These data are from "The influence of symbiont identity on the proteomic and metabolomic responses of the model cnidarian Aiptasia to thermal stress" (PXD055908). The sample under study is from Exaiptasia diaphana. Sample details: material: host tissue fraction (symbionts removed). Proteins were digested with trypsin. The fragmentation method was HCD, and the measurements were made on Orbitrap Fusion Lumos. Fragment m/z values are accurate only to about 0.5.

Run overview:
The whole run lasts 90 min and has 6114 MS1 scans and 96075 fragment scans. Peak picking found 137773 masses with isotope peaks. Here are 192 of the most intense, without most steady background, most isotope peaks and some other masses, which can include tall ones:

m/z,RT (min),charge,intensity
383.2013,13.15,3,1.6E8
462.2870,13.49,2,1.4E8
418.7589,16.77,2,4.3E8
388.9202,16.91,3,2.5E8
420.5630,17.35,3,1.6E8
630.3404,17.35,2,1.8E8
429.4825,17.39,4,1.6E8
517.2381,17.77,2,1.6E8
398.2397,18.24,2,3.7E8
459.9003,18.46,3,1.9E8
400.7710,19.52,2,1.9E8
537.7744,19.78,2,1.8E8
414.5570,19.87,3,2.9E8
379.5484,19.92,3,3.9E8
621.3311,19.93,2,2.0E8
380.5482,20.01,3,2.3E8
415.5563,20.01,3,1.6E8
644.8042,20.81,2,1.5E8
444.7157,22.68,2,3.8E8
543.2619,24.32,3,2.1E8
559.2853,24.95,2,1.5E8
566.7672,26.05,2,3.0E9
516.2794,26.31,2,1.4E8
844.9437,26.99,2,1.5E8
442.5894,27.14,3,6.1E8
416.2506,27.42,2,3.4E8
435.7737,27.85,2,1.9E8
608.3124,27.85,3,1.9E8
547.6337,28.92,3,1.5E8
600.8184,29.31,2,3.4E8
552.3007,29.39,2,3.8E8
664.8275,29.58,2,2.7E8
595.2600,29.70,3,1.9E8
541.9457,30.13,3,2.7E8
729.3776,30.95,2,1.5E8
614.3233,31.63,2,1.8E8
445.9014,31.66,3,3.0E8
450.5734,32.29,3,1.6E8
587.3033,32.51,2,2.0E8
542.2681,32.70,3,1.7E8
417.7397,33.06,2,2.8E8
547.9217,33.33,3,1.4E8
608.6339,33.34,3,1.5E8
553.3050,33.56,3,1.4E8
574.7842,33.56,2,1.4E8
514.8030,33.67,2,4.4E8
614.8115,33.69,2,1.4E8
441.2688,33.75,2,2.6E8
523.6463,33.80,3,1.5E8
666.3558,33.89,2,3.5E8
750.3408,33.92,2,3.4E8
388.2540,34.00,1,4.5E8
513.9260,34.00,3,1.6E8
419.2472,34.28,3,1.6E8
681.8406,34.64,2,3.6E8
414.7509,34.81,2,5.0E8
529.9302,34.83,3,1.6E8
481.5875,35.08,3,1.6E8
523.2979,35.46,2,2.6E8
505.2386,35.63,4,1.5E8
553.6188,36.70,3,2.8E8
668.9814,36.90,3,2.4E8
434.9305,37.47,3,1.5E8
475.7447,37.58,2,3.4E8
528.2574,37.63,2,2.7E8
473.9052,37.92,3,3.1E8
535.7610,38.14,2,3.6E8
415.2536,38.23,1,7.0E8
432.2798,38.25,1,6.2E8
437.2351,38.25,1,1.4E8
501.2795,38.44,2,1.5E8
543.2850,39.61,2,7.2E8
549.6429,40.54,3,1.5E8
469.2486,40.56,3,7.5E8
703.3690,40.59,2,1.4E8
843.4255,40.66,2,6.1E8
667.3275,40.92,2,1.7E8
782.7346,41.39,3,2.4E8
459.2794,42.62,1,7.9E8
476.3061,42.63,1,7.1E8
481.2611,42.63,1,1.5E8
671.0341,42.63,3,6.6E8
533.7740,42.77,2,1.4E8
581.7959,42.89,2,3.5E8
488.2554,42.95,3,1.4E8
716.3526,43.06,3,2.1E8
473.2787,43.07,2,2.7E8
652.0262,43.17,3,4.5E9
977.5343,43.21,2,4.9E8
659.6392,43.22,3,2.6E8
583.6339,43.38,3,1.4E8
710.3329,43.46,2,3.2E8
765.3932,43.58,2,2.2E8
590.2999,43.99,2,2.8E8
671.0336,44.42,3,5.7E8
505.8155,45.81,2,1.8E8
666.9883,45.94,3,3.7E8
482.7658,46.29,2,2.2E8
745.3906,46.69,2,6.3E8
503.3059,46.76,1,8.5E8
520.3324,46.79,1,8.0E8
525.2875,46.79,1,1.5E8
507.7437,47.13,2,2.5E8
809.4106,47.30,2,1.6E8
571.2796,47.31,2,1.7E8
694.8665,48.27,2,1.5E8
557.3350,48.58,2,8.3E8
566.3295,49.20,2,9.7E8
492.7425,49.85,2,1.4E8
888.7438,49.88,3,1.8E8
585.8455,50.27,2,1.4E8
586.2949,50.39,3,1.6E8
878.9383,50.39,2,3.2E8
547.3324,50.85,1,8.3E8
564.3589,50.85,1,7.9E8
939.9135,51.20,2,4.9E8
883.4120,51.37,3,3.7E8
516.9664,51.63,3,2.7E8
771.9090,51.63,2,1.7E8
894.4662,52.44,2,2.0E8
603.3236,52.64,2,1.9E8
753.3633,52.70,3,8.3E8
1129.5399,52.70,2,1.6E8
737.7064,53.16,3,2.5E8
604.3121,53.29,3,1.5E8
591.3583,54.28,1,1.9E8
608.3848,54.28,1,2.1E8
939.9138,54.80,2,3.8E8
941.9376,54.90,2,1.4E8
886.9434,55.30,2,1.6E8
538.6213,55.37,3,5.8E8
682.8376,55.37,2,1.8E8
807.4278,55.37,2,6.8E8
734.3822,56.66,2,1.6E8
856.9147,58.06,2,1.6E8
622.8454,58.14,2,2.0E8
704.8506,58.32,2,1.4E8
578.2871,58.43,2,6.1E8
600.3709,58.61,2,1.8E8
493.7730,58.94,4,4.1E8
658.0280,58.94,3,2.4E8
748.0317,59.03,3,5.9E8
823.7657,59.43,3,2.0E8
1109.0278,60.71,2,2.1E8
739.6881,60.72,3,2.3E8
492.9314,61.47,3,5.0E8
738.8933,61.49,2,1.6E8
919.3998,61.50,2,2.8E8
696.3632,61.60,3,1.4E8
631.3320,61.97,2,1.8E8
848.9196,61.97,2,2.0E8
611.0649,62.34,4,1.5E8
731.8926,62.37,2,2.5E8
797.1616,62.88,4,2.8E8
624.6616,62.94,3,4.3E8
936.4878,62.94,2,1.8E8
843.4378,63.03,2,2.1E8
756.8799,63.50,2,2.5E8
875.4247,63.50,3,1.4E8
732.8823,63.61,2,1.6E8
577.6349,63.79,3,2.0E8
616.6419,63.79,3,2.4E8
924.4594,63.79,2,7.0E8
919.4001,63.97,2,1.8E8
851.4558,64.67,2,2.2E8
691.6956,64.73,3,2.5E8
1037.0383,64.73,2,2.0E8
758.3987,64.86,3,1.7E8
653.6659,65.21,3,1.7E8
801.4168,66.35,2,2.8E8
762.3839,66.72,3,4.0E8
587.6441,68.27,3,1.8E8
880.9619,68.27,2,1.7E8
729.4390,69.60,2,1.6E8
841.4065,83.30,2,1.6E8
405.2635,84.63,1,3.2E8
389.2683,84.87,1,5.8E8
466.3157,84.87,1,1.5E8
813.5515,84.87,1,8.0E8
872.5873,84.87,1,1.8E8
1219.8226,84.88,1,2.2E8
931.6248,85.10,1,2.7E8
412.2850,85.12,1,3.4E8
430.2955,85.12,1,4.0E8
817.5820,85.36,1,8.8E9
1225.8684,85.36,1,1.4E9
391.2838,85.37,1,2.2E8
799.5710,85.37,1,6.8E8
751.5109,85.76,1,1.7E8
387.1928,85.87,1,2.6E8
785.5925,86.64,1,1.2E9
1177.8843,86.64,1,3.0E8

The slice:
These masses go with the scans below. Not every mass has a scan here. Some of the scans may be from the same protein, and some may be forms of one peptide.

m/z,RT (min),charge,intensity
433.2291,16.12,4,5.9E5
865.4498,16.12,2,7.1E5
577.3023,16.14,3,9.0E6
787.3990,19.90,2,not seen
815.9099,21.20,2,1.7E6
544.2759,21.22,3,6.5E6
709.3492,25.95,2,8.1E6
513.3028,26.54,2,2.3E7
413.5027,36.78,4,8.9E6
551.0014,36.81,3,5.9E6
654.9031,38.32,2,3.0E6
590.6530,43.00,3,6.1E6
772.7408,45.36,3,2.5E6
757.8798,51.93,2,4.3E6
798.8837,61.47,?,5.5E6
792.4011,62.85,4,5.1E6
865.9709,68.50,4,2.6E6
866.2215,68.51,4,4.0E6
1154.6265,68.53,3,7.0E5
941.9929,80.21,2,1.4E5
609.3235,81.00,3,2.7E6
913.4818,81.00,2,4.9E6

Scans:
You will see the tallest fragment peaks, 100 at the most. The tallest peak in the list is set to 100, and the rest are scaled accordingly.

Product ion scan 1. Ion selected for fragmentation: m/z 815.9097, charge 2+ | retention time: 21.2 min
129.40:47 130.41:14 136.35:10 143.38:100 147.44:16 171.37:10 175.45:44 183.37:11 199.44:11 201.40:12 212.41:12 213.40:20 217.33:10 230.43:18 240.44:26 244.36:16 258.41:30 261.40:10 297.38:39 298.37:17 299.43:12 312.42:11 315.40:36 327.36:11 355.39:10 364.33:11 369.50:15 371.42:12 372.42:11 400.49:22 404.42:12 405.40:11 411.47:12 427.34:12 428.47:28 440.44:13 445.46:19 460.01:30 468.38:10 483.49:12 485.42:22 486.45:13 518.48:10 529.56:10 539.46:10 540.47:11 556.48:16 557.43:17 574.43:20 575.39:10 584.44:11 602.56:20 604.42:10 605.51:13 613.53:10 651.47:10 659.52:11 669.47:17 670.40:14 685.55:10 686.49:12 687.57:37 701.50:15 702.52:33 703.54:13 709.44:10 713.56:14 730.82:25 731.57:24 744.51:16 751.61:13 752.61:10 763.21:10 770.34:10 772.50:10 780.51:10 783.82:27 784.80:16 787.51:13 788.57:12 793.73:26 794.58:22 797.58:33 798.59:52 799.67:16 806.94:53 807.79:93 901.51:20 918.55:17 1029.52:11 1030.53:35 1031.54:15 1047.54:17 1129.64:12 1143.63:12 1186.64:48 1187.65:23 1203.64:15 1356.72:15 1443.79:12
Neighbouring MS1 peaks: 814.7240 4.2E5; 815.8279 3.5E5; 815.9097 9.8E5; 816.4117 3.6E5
Suggested sequence: (cam)-LSGIGVENTEENRR
Confidence: 90%
Other candidates: none found
Protein: Fructose-bisphosphate aldolase (A0A913WT73)
Peak identities: 143.38: a1; 171.37: b1; 175.45: y1; 230.43: a2; 240.44: b2-H2O; 258.41: b2; 297.38: b3-H2O; 315.40: b3; 400.49: a4; 428.47: b4; 445.46: y3; 460.01: y7^2+; 485.42: b5; 556.48: a6 or y4-H2O; 557.43: y4-NH3; 574.43: y4; 575.39: y4 iso1; 584.44: b6; 602.56: y10^2+; 685.55: y5-H2O or a7; 686.49: y5-NH3; 687.57: y12^2+; 713.56: b7; 806.94: p-H2O^2+; 918.55: y7; 1047.54: y8; 1186.64: b11; 1187.65: b11 iso1; 1203.64: y10

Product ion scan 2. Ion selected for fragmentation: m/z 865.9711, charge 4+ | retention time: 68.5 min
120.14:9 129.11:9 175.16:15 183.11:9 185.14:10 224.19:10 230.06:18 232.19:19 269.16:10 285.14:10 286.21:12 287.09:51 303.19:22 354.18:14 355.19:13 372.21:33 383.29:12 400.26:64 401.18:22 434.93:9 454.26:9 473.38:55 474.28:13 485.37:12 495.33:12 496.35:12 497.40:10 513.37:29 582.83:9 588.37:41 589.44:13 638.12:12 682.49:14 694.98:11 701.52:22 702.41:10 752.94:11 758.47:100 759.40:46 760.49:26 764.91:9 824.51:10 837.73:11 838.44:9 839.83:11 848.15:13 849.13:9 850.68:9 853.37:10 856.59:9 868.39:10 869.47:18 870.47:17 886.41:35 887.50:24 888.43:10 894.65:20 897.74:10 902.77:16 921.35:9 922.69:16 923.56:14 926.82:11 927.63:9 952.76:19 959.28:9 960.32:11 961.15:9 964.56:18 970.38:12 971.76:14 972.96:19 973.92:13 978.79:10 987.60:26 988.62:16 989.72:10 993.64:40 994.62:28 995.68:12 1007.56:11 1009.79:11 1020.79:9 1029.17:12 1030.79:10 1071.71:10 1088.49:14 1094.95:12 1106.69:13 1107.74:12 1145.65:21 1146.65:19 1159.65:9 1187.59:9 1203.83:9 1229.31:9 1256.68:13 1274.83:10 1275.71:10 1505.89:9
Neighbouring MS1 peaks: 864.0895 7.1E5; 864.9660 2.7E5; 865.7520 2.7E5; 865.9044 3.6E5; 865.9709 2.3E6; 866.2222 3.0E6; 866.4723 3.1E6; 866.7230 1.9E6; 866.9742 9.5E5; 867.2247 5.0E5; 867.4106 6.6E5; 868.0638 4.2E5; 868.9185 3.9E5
Suggested sequence: DNGIIPGIKVDKGVVPLAGTLEEGTTQGLDGLAGR
Confidence: 99%
Other candidates: none found
Protein: Fructose-bisphosphate aldolase (A0A913WT73)
Peak identities: 175.16: y1; 230.06: b2; 232.19: y2; 269.16: b3-H2O; 286.21: y3-NH3; 287.09: b3; 303.19: y3; 372.21: a4; 400.26: b4; 401.18: b4 iso1; 473.38: y5; 474.28: y5 iso1; 495.33: b5-H2O; 513.37: b5; 588.37: y6; 589.44: y6 iso1; 638.12: y13^2+; 701.52: y7; 702.41: y7 iso1; 758.47: y8; 759.40: y8 iso1; 869.47: y9-NH3; 886.41: y9; 887.50: y9 iso1; 922.69: b19^2+; 978.79: y20^2+; 987.60: y10; 988.62: y10 iso1; 1007.56: b10; 1020.79: b21-H2O^2+; 1088.49: y11; 1145.65: y12; 1146.65: y12 iso1; 1256.68: y13-H2O; 1274.83: y13; 1275.71: y13 iso1; 1505.89: b15

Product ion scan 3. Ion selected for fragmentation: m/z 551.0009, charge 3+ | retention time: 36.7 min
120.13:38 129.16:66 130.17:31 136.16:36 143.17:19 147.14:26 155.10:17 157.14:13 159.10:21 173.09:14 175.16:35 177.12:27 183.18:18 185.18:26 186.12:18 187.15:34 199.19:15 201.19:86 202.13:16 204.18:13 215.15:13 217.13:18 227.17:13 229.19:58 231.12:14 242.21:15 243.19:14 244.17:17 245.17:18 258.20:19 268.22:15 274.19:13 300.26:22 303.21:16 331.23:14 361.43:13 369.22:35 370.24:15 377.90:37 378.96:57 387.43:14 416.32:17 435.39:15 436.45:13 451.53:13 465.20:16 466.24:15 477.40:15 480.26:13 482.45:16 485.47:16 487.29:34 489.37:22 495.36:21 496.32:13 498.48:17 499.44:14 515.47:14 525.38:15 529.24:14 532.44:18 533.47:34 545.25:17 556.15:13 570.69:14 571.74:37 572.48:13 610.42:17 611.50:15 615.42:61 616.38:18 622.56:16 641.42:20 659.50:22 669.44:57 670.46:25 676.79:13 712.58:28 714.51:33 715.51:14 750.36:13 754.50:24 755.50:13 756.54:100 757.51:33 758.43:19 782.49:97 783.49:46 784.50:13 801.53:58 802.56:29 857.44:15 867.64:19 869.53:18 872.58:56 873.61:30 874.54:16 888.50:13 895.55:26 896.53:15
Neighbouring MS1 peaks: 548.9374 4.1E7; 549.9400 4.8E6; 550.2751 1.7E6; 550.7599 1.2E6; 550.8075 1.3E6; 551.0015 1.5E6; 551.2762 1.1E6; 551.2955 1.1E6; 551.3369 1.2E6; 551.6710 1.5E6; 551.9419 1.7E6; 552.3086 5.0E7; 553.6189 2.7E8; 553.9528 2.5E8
Suggested sequence: ILRDNGIIPGIKVDK
Confidence: 98%
Other candidates: none found
Protein: Fructose-bisphosphate aldolase (A0A913WT73)
Peak identities: 129.16: y1-H2O; 147.14: y1; 199.19: a2; 227.17: b2; 361.43: y3; 378.96: y7^2+; 435.39: y8^2+; 489.37: y4; 498.48: b4; 525.38: b10^2+; 545.25: p-H2O^3+; 659.50: y6; 669.44: b6; 670.46: b6 iso1; 756.54: y7; 757.51: y7 iso1; 782.49: b7; 783.49: b7 iso1; 869.53: y8; 895.55: b8; 896.53: b8 iso1

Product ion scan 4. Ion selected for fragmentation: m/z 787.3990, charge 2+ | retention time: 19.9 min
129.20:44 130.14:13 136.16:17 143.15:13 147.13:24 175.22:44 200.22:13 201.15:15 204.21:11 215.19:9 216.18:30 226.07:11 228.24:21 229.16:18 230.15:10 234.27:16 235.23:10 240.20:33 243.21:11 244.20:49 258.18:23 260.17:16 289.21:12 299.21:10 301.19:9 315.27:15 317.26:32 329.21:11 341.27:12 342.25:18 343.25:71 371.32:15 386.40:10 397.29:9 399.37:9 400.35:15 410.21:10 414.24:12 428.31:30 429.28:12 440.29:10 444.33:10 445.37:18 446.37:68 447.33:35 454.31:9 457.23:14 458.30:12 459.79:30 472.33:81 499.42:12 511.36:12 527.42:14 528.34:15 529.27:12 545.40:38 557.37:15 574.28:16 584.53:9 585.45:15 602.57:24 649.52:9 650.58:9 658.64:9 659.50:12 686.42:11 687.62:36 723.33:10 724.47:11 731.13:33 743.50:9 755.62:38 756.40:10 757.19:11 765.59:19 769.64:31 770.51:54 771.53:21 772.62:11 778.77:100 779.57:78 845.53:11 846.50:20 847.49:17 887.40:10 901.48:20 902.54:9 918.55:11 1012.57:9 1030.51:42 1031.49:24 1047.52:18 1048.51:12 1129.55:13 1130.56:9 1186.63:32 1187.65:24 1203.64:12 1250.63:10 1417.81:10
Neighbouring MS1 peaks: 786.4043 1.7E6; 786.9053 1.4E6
Against scan 1, this peptide measures about 57.02 Da lighter. Shared peaks include scan 1's y3, y4, y7, y7^2+, y8, y10, y10^2+ and y12^2+. Shifted by that mass: scan 1's b2 to 201.15, b3 to 258.18, b4 to 371.32, b5 to 428.31, b6 to 527.42.
Suggested sequence: LSGIGVENTEENRR
Confidence: 99%
Other candidates: none found
Protein: Fructose-bisphosphate aldolase (A0A913WT73)
Peak identities: 175.22: y1; 201.15: b2; 240.20: b3-H2O; 258.18: b3; 371.32: b4; 400.35: a5; 410.21: b5-H2O; 428.31: b5; 429.28: b5 iso1; 445.37: y3; 459.79: y7^2+; 499.42: a6; 527.42: b6; 557.37: y4-NH3; 574.28: y4; 602.57: y10^2+; 686.42: y5-NH3; 687.62: y12^2+; 731.13: y13^2+; 770.51: b8; 771.53: b8 iso1; 778.77: p-H2O^2+; 901.48: y7-NH3; 902.54: y7-NH3 iso1; 918.55: y7; 1047.52: y8; 1048.51: y8 iso1; 1129.55: b11; 1130.56: b11 iso1; 1203.64: y10

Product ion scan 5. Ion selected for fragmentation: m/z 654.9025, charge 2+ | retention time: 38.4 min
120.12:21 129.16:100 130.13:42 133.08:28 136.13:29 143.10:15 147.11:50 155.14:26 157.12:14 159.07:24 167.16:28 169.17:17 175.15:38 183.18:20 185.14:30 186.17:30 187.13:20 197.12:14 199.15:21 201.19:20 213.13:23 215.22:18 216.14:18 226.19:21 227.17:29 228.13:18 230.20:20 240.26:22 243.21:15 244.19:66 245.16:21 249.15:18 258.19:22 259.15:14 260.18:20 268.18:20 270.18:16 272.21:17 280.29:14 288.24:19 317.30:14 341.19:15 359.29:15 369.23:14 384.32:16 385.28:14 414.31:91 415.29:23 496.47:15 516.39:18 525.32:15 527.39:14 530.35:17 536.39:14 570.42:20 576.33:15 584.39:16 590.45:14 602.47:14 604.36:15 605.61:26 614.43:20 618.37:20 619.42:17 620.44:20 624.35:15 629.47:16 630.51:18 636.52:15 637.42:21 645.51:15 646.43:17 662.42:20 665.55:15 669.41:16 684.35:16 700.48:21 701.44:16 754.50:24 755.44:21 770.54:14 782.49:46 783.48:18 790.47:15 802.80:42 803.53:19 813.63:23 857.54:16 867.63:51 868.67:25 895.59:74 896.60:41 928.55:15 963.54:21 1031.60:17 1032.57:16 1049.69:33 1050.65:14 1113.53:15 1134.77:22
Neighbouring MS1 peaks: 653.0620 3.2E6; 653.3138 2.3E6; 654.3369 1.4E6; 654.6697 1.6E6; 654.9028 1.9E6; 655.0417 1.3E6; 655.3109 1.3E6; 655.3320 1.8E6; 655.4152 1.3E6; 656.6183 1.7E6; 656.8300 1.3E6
Compared with scan 3, the neutral mass is about 342.19 Da lighter. Recurring here: scan 3's b2, b6, b7, b8 and y1. Moved by the same mass: that scan's y6 to 317.30 (y3 here), y7 to 414.31 (y4 here), y8 to 527.39 (y5 here).
Suggested sequence: ILRDNGIIPGIK
Confidence: 99%
Other candidates: none found
Protein: Fructose-bisphosphate aldolase (A0A913WT73)
Peak identities: 129.16: y1-H2O; 147.11: y1; 199.15: a2; 227.17: b2; 243.21: y2-NH3; 260.18: y2; 317.30: y3; 414.31: y4; 415.29: y4 iso1; 527.39: y5; 584.39: a5; 669.41: b6; 782.49: b7; 783.48: b7 iso1; 895.59: b8; 896.60: b8 iso1; 1031.60: b10-H2O; 1049.69: b10; 1050.65: b10 iso1

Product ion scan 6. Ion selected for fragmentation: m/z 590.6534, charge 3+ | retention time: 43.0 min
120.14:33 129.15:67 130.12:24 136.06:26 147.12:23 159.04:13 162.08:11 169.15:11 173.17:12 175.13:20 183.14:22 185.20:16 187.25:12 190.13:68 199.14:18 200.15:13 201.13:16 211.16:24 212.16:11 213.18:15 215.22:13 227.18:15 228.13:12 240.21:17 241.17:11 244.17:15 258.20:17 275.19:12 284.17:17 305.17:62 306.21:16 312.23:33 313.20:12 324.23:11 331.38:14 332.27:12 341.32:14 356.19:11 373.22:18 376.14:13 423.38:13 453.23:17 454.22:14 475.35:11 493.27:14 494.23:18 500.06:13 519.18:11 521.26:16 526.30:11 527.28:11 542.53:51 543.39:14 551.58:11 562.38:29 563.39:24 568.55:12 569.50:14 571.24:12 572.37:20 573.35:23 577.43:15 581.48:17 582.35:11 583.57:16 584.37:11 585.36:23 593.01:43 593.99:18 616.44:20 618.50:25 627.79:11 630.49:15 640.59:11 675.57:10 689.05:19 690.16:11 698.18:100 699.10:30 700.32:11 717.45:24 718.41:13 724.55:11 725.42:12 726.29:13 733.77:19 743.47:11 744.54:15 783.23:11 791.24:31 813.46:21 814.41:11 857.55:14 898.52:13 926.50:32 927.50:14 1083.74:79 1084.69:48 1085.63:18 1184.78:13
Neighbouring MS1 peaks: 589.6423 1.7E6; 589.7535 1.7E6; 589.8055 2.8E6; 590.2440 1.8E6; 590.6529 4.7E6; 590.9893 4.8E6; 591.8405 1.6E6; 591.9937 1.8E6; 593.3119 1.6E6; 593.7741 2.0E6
Suggested sequence: (ac)-M(ox)DAPLTPELKAELKR
Confidence: 99%
Other candidates: none found
Protein: Fructose-bisphosphate aldolase (A0A913WT73)
Peak identities: 162.08: a1; 175.13: y1; 190.13: b1; 305.17: b2; 376.14: b3; 542.53: y9^2+; 593.01: y10^2+; 616.44: y5; 698.18: y12^2+; 733.77: y13^2+; 744.54: y6; 791.24: y14^2+; 857.55: y7; 1083.74: y9; 1084.69: y9 iso1; 1184.78: y10

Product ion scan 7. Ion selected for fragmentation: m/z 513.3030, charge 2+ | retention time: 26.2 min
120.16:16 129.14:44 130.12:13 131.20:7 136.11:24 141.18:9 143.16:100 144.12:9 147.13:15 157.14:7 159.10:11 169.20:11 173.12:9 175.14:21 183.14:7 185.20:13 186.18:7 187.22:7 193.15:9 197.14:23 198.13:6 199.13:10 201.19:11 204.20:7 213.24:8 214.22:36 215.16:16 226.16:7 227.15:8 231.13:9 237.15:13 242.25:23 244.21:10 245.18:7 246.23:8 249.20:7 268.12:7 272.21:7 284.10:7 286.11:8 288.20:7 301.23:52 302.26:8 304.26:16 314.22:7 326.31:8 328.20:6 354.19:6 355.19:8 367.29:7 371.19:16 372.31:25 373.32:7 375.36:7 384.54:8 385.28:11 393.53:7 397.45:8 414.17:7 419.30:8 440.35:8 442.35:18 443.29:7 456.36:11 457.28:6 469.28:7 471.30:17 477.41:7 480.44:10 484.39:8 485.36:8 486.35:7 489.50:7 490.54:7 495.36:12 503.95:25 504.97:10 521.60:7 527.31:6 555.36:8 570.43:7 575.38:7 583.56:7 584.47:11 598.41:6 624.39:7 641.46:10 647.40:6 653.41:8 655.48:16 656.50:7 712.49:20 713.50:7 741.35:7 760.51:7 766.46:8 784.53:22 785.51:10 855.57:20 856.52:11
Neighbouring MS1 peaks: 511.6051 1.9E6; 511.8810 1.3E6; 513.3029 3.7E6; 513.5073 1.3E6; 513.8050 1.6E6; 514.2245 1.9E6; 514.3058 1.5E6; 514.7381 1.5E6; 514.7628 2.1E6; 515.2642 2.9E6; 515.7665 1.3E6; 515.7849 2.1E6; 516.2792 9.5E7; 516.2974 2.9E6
Suggested sequence: (cam)-IAEAIVAPGK
Confidence: 75%
Other candidates: something else [25%]
Protein: Fructose-bisphosphate aldolase (A0A913WT73), if the peptide is right
Peak identities: 129.14: y1-H2O; 143.16: a1; 147.13: y1; 187.22: y2-NH3; 204.20: y2; 214.22: a2; 242.25: b2; 301.23: y3; 371.19: b3; 372.31: y4; 373.32: y4 iso1; 442.35: b4; 443.29: b4 iso1; 471.30: y5; 555.36: b5; 584.47: y6; 655.48: y7; 656.50: y7 iso1; 766.46: y8-H2O; 784.53: y8; 785.51: y8 iso1; 855.57: y9; 856.52: y9 iso1

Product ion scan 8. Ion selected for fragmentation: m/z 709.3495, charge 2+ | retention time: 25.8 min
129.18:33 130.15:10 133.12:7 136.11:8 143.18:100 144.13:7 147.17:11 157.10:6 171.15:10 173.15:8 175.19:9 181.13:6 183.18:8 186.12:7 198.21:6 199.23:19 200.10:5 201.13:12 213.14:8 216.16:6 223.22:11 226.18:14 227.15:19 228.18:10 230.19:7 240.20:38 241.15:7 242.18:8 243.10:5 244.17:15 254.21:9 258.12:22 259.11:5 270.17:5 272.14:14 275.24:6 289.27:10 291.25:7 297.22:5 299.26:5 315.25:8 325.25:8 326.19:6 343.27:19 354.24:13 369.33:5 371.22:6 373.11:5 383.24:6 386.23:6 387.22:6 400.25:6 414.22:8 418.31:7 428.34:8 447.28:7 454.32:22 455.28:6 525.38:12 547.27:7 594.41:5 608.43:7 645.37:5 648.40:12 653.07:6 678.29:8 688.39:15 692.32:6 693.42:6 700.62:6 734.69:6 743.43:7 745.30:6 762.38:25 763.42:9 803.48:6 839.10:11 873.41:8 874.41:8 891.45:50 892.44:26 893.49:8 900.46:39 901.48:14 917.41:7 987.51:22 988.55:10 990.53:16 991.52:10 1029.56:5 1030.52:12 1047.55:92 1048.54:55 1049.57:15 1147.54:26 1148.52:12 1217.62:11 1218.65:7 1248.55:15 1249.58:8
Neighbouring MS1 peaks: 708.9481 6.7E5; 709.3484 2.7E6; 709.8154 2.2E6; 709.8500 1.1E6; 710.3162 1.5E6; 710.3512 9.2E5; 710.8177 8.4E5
Relative to scan 4, this peptide measures about 156.10 Da lighter. The peaks in common include that scan's b2, b3, b4, b5 and y1. Moved by the same mass: scan 4's y3 to 289.27 (y2 here), y4 to 418.31 (y3 here), y7 to 762.38 (y6 here), y8 to 891.45 (y7 here), y10 to 1047.55 (y9 here).
Suggested sequence: LSGIGVENTEENR
Confidence: 99%
Other candidates: none found
Protein: Fructose-bisphosphate aldolase (A0A913WT73)
Peak identities: 157.10: y1-H2O; 173.15: a2; 175.19: y1; 183.18: b2-H2O; 201.13: b2; 230.19: a3; 240.20: b3-H2O; 258.12: b3; 272.14: y2-NH3; 289.27: y2; 343.27: a4; 354.24: b4-NH3; 371.22: b4; 418.31: y3; 428.34: b5; 547.27: y4; 648.40: y5; 745.30: y6-NH3; 762.38: y6; 763.42: y6 iso1; 873.41: y7-H2O; 891.45: y7; 892.44: y7 iso1; 990.53: y8; 991.52: y8 iso1; 1029.56: y9-H2O; 1030.52: y9-NH3; 1047.55: y9; 1048.54: y9 iso1; 1217.62: y11; 1218.65: y11 iso1

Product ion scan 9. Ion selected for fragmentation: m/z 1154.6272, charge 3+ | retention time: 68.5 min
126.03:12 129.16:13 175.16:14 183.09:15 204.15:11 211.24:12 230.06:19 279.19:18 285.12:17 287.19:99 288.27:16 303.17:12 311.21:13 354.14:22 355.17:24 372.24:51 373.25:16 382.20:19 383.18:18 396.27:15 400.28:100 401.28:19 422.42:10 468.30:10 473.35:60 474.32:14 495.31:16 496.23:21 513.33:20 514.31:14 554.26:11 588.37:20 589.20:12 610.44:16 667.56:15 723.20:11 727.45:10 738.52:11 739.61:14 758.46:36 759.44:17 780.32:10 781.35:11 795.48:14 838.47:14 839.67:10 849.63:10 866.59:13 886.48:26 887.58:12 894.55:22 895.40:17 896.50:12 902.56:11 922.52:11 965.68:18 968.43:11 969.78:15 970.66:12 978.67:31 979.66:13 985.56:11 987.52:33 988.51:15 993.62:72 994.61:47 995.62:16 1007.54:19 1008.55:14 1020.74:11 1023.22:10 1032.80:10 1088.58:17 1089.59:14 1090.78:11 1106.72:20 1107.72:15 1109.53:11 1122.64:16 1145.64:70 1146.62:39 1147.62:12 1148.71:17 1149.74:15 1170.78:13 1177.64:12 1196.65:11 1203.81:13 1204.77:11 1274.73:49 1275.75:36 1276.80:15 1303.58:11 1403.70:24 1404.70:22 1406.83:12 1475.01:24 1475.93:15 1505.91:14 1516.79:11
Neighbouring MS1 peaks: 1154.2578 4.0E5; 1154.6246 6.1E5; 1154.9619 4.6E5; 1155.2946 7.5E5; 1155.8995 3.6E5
Suggested sequence: DNGIIPGIKVDKGVVPLAGTLEEGTTQGLDGLAGR at M+1
Confidence: 99%
Other candidates: none found
Protein: Fructose-bisphosphate aldolase (A0A913WT73)
Peak identities: 175.16: y1; 230.06: b2; 287.19: b3; 303.17: y3; 372.24: a4; 382.20: b4-H2O; 400.28: b4; 401.28: b4 iso1; 473.35: y5; 474.32: y5 iso1; 495.31: b5-H2O; 513.33: b5; 588.37: y6; 610.44: b6; 758.46: y8; 759.44: y8 iso1; 886.48: y9; 887.58: y9 iso1; 922.52: b19^2+; 978.67: y20^2+; 987.52: y10; 988.51: y10 iso1; 1007.54: b10; 1008.55: b10 iso1; 1088.58: y11; 1089.59: y11 iso1; 1122.64: b11; 1145.64: y12; 1146.62: y12 iso1; 1274.73: y13; 1275.75: y13 iso1; 1403.70: y14; 1404.70: y14 iso1; 1406.83: b14; 1475.01: y30^2+; 1505.91: b15; 1516.79: y15

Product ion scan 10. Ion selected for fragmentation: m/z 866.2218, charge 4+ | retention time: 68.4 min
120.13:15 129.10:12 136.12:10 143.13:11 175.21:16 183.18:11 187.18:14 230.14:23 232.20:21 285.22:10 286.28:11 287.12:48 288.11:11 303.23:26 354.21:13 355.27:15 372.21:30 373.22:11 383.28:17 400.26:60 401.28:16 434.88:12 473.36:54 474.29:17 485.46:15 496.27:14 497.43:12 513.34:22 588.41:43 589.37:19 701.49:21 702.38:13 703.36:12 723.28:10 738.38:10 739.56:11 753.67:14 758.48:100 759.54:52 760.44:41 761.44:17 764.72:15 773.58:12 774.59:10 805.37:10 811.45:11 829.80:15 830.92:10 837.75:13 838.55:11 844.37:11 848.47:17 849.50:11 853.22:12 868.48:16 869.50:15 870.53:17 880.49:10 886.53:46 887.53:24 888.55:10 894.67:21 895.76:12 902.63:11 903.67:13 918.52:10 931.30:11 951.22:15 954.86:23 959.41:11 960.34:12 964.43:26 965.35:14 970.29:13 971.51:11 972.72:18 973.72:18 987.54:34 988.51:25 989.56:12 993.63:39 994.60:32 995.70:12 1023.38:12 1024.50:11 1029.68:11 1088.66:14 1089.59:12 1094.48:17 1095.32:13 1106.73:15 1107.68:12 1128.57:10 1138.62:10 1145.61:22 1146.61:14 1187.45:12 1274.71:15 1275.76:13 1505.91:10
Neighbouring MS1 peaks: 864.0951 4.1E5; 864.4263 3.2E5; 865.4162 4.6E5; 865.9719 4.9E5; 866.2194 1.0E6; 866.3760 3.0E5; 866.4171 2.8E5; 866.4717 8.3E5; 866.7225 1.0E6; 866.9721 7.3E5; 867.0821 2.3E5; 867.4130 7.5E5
Suggested sequence: DNGIIPGIKVDKGVVPLAGTLEEGTTQGLDGLAGR at M+1
Confidence: 99%
Other candidates: none found
Protein: Fructose-bisphosphate aldolase (A0A913WT73)
Peak identities: 175.21: y1; 230.14: b2; 232.20: y2; 285.22: y3-H2O; 287.12: b3; 303.23: y3; 372.21: a4; 400.26: b4; 401.28: b4 iso1; 473.36: y5; 474.29: y5 iso1; 496.27: b5-NH3; 513.34: b5; 588.41: y6; 589.37: y6 iso1; 701.49: y7; 753.67: b15^2+; 758.48: y8; 759.54: y8 iso1; 868.48: y9-H2O; 886.53: y9; 887.53: y9 iso1; 987.54: y10; 988.51: y10 iso1; 1029.68: b21^2+; 1088.66: y11; 1089.59: y11 iso1; 1094.48: b22^2+; 1128.57: y12-NH3; 1145.61: y12; 1146.61: y12 iso1; 1187.45: b24^2+; 1274.71: y13; 1275.76: y13 iso1; 1505.91: b15

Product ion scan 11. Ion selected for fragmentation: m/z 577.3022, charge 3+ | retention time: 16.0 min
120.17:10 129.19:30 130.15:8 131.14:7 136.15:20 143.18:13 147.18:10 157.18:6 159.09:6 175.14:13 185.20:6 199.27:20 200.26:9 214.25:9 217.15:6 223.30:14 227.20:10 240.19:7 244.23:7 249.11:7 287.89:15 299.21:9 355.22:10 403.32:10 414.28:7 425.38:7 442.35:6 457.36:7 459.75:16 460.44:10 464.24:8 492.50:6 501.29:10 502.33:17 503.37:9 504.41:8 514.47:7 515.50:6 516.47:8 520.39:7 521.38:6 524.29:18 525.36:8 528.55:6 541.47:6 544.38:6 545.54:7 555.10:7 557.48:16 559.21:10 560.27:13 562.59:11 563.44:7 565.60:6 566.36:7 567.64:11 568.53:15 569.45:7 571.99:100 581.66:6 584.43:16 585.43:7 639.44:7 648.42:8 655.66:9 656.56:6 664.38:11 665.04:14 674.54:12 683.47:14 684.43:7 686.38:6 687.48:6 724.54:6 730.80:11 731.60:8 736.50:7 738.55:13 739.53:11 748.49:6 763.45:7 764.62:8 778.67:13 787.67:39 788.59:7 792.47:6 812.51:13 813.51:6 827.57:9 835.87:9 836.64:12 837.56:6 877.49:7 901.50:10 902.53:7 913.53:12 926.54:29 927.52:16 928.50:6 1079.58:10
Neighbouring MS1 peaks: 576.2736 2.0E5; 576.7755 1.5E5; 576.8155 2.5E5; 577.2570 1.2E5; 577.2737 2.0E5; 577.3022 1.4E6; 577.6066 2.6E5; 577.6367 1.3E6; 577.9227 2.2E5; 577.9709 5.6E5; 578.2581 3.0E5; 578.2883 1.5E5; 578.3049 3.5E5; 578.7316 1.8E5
Relative to scan 1, this peptide measures about 99.08 Da heavier. Shared peaks include scan 1's y1 and y7^2+. Moved by the same mass: scan 1's b3 to 414.28 (b4 here), b5 to 584.43 (b6 here), b6 to 683.47 (b7 here), b7 to 812.51 (b8 here).
Suggested sequence: RLSGIGVENTEENRR
Confidence: 99%
Other candidates: none found
Protein: Fructose-bisphosphate aldolase (A0A913WT73)
Peak identities: 129.19: a1; 157.18: y1-H2O; 175.14: y1; 223.30: y3^2+; 287.89: y4^2+; 414.28: b4; 459.75: y7^2+; 514.47: b10^2+; 524.29: y8^2+; 566.36: b6-H2O; 584.43: b6; 585.43: b6 iso1; 683.47: b7; 684.43: b7 iso1; 686.38: y5-NH3; 730.80: y13^2+; 778.67: b14^2+ or y14-H2O^2+; 787.67: y14^2+; 812.51: b8; 813.51: b8 iso1; 926.54: b9; 927.52: b9 iso1

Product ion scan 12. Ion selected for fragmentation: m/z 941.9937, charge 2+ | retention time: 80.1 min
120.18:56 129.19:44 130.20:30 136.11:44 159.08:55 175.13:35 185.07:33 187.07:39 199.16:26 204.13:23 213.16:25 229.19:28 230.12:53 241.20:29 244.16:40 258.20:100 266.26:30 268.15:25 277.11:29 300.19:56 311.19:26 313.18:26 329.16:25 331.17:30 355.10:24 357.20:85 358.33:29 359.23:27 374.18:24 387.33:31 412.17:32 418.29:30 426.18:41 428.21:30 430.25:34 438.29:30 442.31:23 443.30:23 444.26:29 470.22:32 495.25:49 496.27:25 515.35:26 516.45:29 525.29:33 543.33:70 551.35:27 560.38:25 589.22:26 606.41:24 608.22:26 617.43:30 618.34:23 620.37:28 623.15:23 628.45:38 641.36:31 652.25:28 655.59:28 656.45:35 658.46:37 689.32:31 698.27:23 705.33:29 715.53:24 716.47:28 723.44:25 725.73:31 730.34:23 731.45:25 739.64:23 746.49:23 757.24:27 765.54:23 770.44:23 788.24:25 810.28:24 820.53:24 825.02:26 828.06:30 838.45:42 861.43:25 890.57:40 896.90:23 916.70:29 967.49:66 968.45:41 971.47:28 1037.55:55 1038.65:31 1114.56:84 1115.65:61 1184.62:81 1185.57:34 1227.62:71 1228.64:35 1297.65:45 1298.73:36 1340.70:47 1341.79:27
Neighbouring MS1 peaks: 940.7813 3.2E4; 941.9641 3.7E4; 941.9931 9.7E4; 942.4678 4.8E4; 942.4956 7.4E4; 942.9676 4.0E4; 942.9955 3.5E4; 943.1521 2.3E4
Suggested sequence: DAISGVILFEE(cam)TLYQK
Confidence: 70%
Other candidates: something else [30%]
Protein: Fructose-bisphosphate aldolase (A0A913WT73), if the peptide is right
Peak identities: 120.18: immonium F; 136.11: immonium Y; 159.08: a2; 187.07: b2; 300.19: b3; 387.33: b4; 426.18: b5-H2O; 438.29: y3; 444.26: b5; 515.35: a6; 525.29: b6-H2O; 543.33: b6; 551.35: y4; 652.25: y5; 656.45: b7; 838.45: y6; 967.49: y7; 968.45: y7 iso1; 1114.56: y8; 1115.65: y8 iso1; 1227.62: y9; 1228.64: y9 iso1; 1340.70: y10; 1341.79: y10 iso1

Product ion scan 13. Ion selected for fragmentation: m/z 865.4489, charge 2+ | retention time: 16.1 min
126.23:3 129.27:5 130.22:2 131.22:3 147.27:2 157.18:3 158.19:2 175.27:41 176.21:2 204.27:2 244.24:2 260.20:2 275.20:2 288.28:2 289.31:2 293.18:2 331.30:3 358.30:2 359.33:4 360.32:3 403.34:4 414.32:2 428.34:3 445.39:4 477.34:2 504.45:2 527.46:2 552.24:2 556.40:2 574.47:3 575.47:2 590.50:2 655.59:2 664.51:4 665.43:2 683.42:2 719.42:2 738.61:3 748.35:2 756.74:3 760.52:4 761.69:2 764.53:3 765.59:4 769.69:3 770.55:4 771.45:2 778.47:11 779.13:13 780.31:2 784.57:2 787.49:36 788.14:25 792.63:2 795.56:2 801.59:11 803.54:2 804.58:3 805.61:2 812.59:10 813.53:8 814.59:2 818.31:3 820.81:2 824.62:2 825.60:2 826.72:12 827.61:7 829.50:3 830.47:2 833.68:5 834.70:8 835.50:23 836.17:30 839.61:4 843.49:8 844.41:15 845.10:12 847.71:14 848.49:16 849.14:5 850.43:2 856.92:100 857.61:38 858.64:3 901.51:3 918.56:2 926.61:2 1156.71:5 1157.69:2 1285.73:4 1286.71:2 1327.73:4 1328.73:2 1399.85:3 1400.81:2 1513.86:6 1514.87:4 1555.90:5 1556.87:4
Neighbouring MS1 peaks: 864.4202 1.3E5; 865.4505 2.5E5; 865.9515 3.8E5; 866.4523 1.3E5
Same neutral mass as scan 11, at another charge and at about the same time. Shared peaks include that scan's b7, b8, b9, y1 and y14^2+.
Suggested sequence: RLSGIGVENTEENRR
Confidence: 99%
Other candidates: none found
Protein: Fructose-bisphosphate aldolase (A0A913WT73)
Peak identities: 129.27: a1; 157.18: y1-H2O; 175.27: y1; 331.30: y2; 428.34: y3-NH3; 445.39: y3; 574.47: y4; 655.59: a7; 683.42: b7; 778.47: b14^2+ or y14-H2O^2+; 787.49: y14^2+; 804.58: y6; 812.59: b8; 856.92: p-H2O^2+; 901.51: y7-NH3; 918.56: y7; 926.61: b9; 1156.71: b11; 1157.69: b11 iso1; 1285.73: b12; 1286.71: b12 iso1; 1399.85: b13; 1400.81: b13 iso1

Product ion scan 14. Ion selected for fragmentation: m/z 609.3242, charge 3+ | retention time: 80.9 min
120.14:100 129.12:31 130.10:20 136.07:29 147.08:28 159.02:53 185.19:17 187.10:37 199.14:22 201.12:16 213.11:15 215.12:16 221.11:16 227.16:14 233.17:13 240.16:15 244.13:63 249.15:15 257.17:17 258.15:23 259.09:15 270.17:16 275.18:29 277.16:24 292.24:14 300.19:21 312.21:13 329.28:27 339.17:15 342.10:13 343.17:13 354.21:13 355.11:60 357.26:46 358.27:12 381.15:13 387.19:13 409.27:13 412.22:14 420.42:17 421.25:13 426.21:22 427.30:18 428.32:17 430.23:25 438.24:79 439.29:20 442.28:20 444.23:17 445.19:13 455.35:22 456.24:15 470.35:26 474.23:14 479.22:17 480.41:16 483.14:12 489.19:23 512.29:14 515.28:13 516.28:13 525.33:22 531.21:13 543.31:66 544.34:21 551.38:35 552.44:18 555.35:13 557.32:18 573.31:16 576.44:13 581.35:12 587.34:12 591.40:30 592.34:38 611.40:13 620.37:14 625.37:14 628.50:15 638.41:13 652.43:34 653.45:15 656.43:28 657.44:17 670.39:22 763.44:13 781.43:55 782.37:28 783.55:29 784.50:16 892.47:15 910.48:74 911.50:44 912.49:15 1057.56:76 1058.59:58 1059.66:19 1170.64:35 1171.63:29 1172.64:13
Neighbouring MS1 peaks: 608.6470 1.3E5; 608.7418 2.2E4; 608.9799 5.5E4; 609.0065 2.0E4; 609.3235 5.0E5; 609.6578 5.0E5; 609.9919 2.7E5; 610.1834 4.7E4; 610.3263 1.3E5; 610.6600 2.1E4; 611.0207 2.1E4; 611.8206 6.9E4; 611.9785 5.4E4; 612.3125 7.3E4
Suggested sequence: DAISGVILFEETLYQK
Confidence: 99%
Other candidates: none found
Protein: Fructose-bisphosphate aldolase (A0A913WT73)
Peak identities: 120.14: immonium F; 129.12: y1-H2O; 136.07: immonium Y; 147.08: y1; 159.02: a2; 187.10: b2; 257.17: y2-H2O; 258.15: y2-NH3; 275.18: y2; 300.19: b3; 387.19: b4; 426.21: b5-H2O; 438.24: y3; 439.29: y3 iso1; 444.23: b5; 525.33: b6-H2O; 543.31: b6; 544.34: b6 iso1; 551.38: y4; 638.41: b7-H2O or b12^2+; 652.43: y5; 653.45: y5 iso1; 656.43: b7; 763.44: y6-H2O; 781.43: y6; 782.37: y6 iso1; 892.47: y7-H2O; 910.48: y7; 911.50: y7 iso1; 1057.56: y8; 1058.59: y8 iso1; 1170.64: y9; 1171.63: y9 iso1

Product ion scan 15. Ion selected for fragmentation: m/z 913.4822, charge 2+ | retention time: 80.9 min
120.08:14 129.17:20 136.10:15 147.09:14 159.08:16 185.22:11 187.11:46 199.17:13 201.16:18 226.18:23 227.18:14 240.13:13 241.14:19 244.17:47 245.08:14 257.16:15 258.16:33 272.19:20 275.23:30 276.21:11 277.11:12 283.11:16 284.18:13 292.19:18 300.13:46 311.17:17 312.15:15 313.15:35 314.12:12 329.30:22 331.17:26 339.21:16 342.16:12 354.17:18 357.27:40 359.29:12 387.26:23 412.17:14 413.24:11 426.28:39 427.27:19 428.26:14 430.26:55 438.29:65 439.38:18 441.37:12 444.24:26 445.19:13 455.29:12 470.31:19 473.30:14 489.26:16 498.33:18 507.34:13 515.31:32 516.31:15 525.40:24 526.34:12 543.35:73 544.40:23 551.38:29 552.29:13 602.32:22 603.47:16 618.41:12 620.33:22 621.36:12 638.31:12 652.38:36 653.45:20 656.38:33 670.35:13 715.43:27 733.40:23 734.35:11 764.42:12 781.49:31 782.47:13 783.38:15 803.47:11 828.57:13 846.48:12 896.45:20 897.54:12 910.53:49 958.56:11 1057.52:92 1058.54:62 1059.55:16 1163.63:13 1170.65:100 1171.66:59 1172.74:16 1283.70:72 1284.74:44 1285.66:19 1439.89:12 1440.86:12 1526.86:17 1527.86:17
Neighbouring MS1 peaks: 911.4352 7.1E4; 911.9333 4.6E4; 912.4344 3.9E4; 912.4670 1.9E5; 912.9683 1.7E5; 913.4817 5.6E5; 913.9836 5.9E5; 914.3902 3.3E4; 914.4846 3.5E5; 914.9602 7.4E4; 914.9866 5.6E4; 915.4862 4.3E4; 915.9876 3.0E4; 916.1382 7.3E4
Same neutral mass as scan 14, in a different charge state and at about the same time. Recurring here: that scan's y2, y3, y4, y5, y6, y7, y8 and y9.
Suggested sequence: DAISGVILFEETLYQK
Confidence: 99%
Other candidates: none found
Protein: Fructose-bisphosphate aldolase (A0A913WT73)
Peak identities: 120.08: immonium F; 129.17: y1-H2O; 136.10: immonium Y; 147.09: y1; 159.08: a2; 187.11: b2; 257.16: y2-H2O; 258.16: y2-NH3; 272.19: a3; 275.23: y2; 300.13: b3; 359.29: a4; 387.26: b4; 426.28: b5-H2O; 438.29: y3; 439.38: y3 iso1; 444.24: b5; 515.31: a6; 525.40: b6-H2O; 543.35: b6; 544.40: b6 iso1; 551.38: y4; 552.29: y4 iso1; 638.31: b7-H2O; 652.38: y5; 653.45: y5 iso1; 656.38: b7; 781.49: y6; 782.47: y6 iso1; 910.53: y7; 1057.52: y8; 1058.54: y8 iso1; 1170.65: y9; 1171.66: y9 iso1; 1283.70: y10; 1284.74: y10 iso1; 1439.89: y12; 1440.86: y12 iso1; 1526.86: y13; 1527.86: y13 iso1

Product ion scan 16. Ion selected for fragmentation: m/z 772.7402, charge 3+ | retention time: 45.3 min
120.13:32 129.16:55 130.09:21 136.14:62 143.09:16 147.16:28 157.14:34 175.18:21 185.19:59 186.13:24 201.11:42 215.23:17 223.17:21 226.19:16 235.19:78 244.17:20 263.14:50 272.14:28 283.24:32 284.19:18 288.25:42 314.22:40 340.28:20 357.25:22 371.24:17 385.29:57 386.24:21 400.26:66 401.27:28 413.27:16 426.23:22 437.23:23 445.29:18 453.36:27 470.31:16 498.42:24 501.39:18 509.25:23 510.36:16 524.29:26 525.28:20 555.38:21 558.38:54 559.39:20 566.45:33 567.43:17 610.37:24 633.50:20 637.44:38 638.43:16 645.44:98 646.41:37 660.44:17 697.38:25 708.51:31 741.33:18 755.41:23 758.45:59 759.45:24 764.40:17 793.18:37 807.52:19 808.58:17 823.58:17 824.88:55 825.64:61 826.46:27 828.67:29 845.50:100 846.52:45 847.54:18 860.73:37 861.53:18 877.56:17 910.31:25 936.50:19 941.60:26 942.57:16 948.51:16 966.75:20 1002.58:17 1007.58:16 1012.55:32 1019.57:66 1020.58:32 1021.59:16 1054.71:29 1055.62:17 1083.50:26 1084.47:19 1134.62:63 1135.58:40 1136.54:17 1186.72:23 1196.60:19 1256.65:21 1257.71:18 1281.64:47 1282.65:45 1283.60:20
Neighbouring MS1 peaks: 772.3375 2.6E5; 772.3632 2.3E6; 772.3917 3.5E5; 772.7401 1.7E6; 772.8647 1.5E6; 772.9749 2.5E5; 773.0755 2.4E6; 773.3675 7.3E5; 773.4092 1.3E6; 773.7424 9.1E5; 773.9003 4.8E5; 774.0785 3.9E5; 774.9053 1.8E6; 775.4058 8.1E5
Suggested sequence: IAEAIVAPGKGILAADESTGTM(ox)GK
Confidence: 99%
Other candidates: none found
Protein: Fructose-bisphosphate aldolase (A0A913WT73)
Peak identities: 129.16: y1-H2O; 147.16: y1; 157.14: a2; 185.19: b2; 314.22: b3; 385.29: b4; 386.24: b4 iso1; 498.42: b5; 509.25: y5; 610.37: y6; 697.38: y7; 824.88: y17^2+; 860.73: y18^2+; 910.31: y19^2+; 941.60: y9; 942.57: y9 iso1; 966.75: y20^2+; 1007.58: b11; 1012.55: y10; 1083.50: y11; 1084.47: y11 iso1; 1196.60: y12

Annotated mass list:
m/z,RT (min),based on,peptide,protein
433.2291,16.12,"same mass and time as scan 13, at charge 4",RLSGIGVENTEENRR,Fructose-bisphosphate aldolase (A0A913WT73)
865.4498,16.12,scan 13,RLSGIGVENTEENRR,Fructose-bisphosphate aldolase (A0A913WT73)
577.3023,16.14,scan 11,RLSGIGVENTEENRR,Fructose-bisphosphate aldolase (A0A913WT73)
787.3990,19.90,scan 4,LSGIGVENTEENRR,Fructose-bisphosphate aldolase (A0A913WT73)
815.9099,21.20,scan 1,(cam)-LSGIGVENTEENRR,Fructose-bisphosphate aldolase (A0A913WT73)
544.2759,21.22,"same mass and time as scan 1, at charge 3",(cam)-LSGIGVENTEENRR,Fructose-bisphosphate aldolase (A0A913WT73)
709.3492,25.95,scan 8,LSGIGVENTEENR,Fructose-bisphosphate aldolase (A0A913WT73)
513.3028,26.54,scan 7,(cam)-IAEAIVAPGK (uncertain),"Fructose-bisphosphate aldolase (A0A913WT73), if the peptide is right"
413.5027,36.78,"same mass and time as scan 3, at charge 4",ILRDNGIIPGIKVDK,Fructose-bisphosphate aldolase (A0A913WT73)
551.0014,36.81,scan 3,ILRDNGIIPGIKVDK,Fructose-bisphosphate aldolase (A0A913WT73)
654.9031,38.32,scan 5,ILRDNGIIPGIK,Fructose-bisphosphate aldolase (A0A913WT73)
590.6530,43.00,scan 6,(ac)-M(ox)DAPLTPELKAELKR,Fructose-bisphosphate aldolase (A0A913WT73)
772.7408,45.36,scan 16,IAEAIVAPGKGILAADESTGTM(ox)GK,Fructose-bisphosphate aldolase (A0A913WT73)
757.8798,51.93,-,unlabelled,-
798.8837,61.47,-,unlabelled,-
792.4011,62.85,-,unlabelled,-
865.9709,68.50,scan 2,DNGIIPGIKVDKGVVPLAGTLEEGTTQGLDGLAGR,Fructose-bisphosphate aldolase (A0A913WT73)
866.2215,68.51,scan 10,DNGIIPGIKVDKGVVPLAGTLEEGTTQGLDGLAGR at M+1,Fructose-bisphosphate aldolase (A0A913WT73)
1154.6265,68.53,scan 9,DNGIIPGIKVDKGVVPLAGTLEEGTTQGLDGLAGR at M+1,Fructose-bisphosphate aldolase (A0A913WT73)
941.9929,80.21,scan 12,DAISGVILFEE(cam)TLYQK (uncertain),"Fructose-bisphosphate aldolase (A0A913WT73), if the peptide is right"
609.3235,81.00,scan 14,DAISGVILFEETLYQK,Fructose-bisphosphate aldolase (A0A913WT73)
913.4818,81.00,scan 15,DAISGVILFEETLYQK,Fructose-bisphosphate aldolase (A0A913WT73)

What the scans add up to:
- Scans 1, 2, 3, 4, 5, 6, 8, 9, 10, 11, 13, 14, 15 and 16: 9 peptides of Fructose-bisphosphate aldolase (A0A913WT73). These scans cover residues 1-54, 69-84 and 94-131 of its 360 residues. Scans 7 and 12 may belong here too.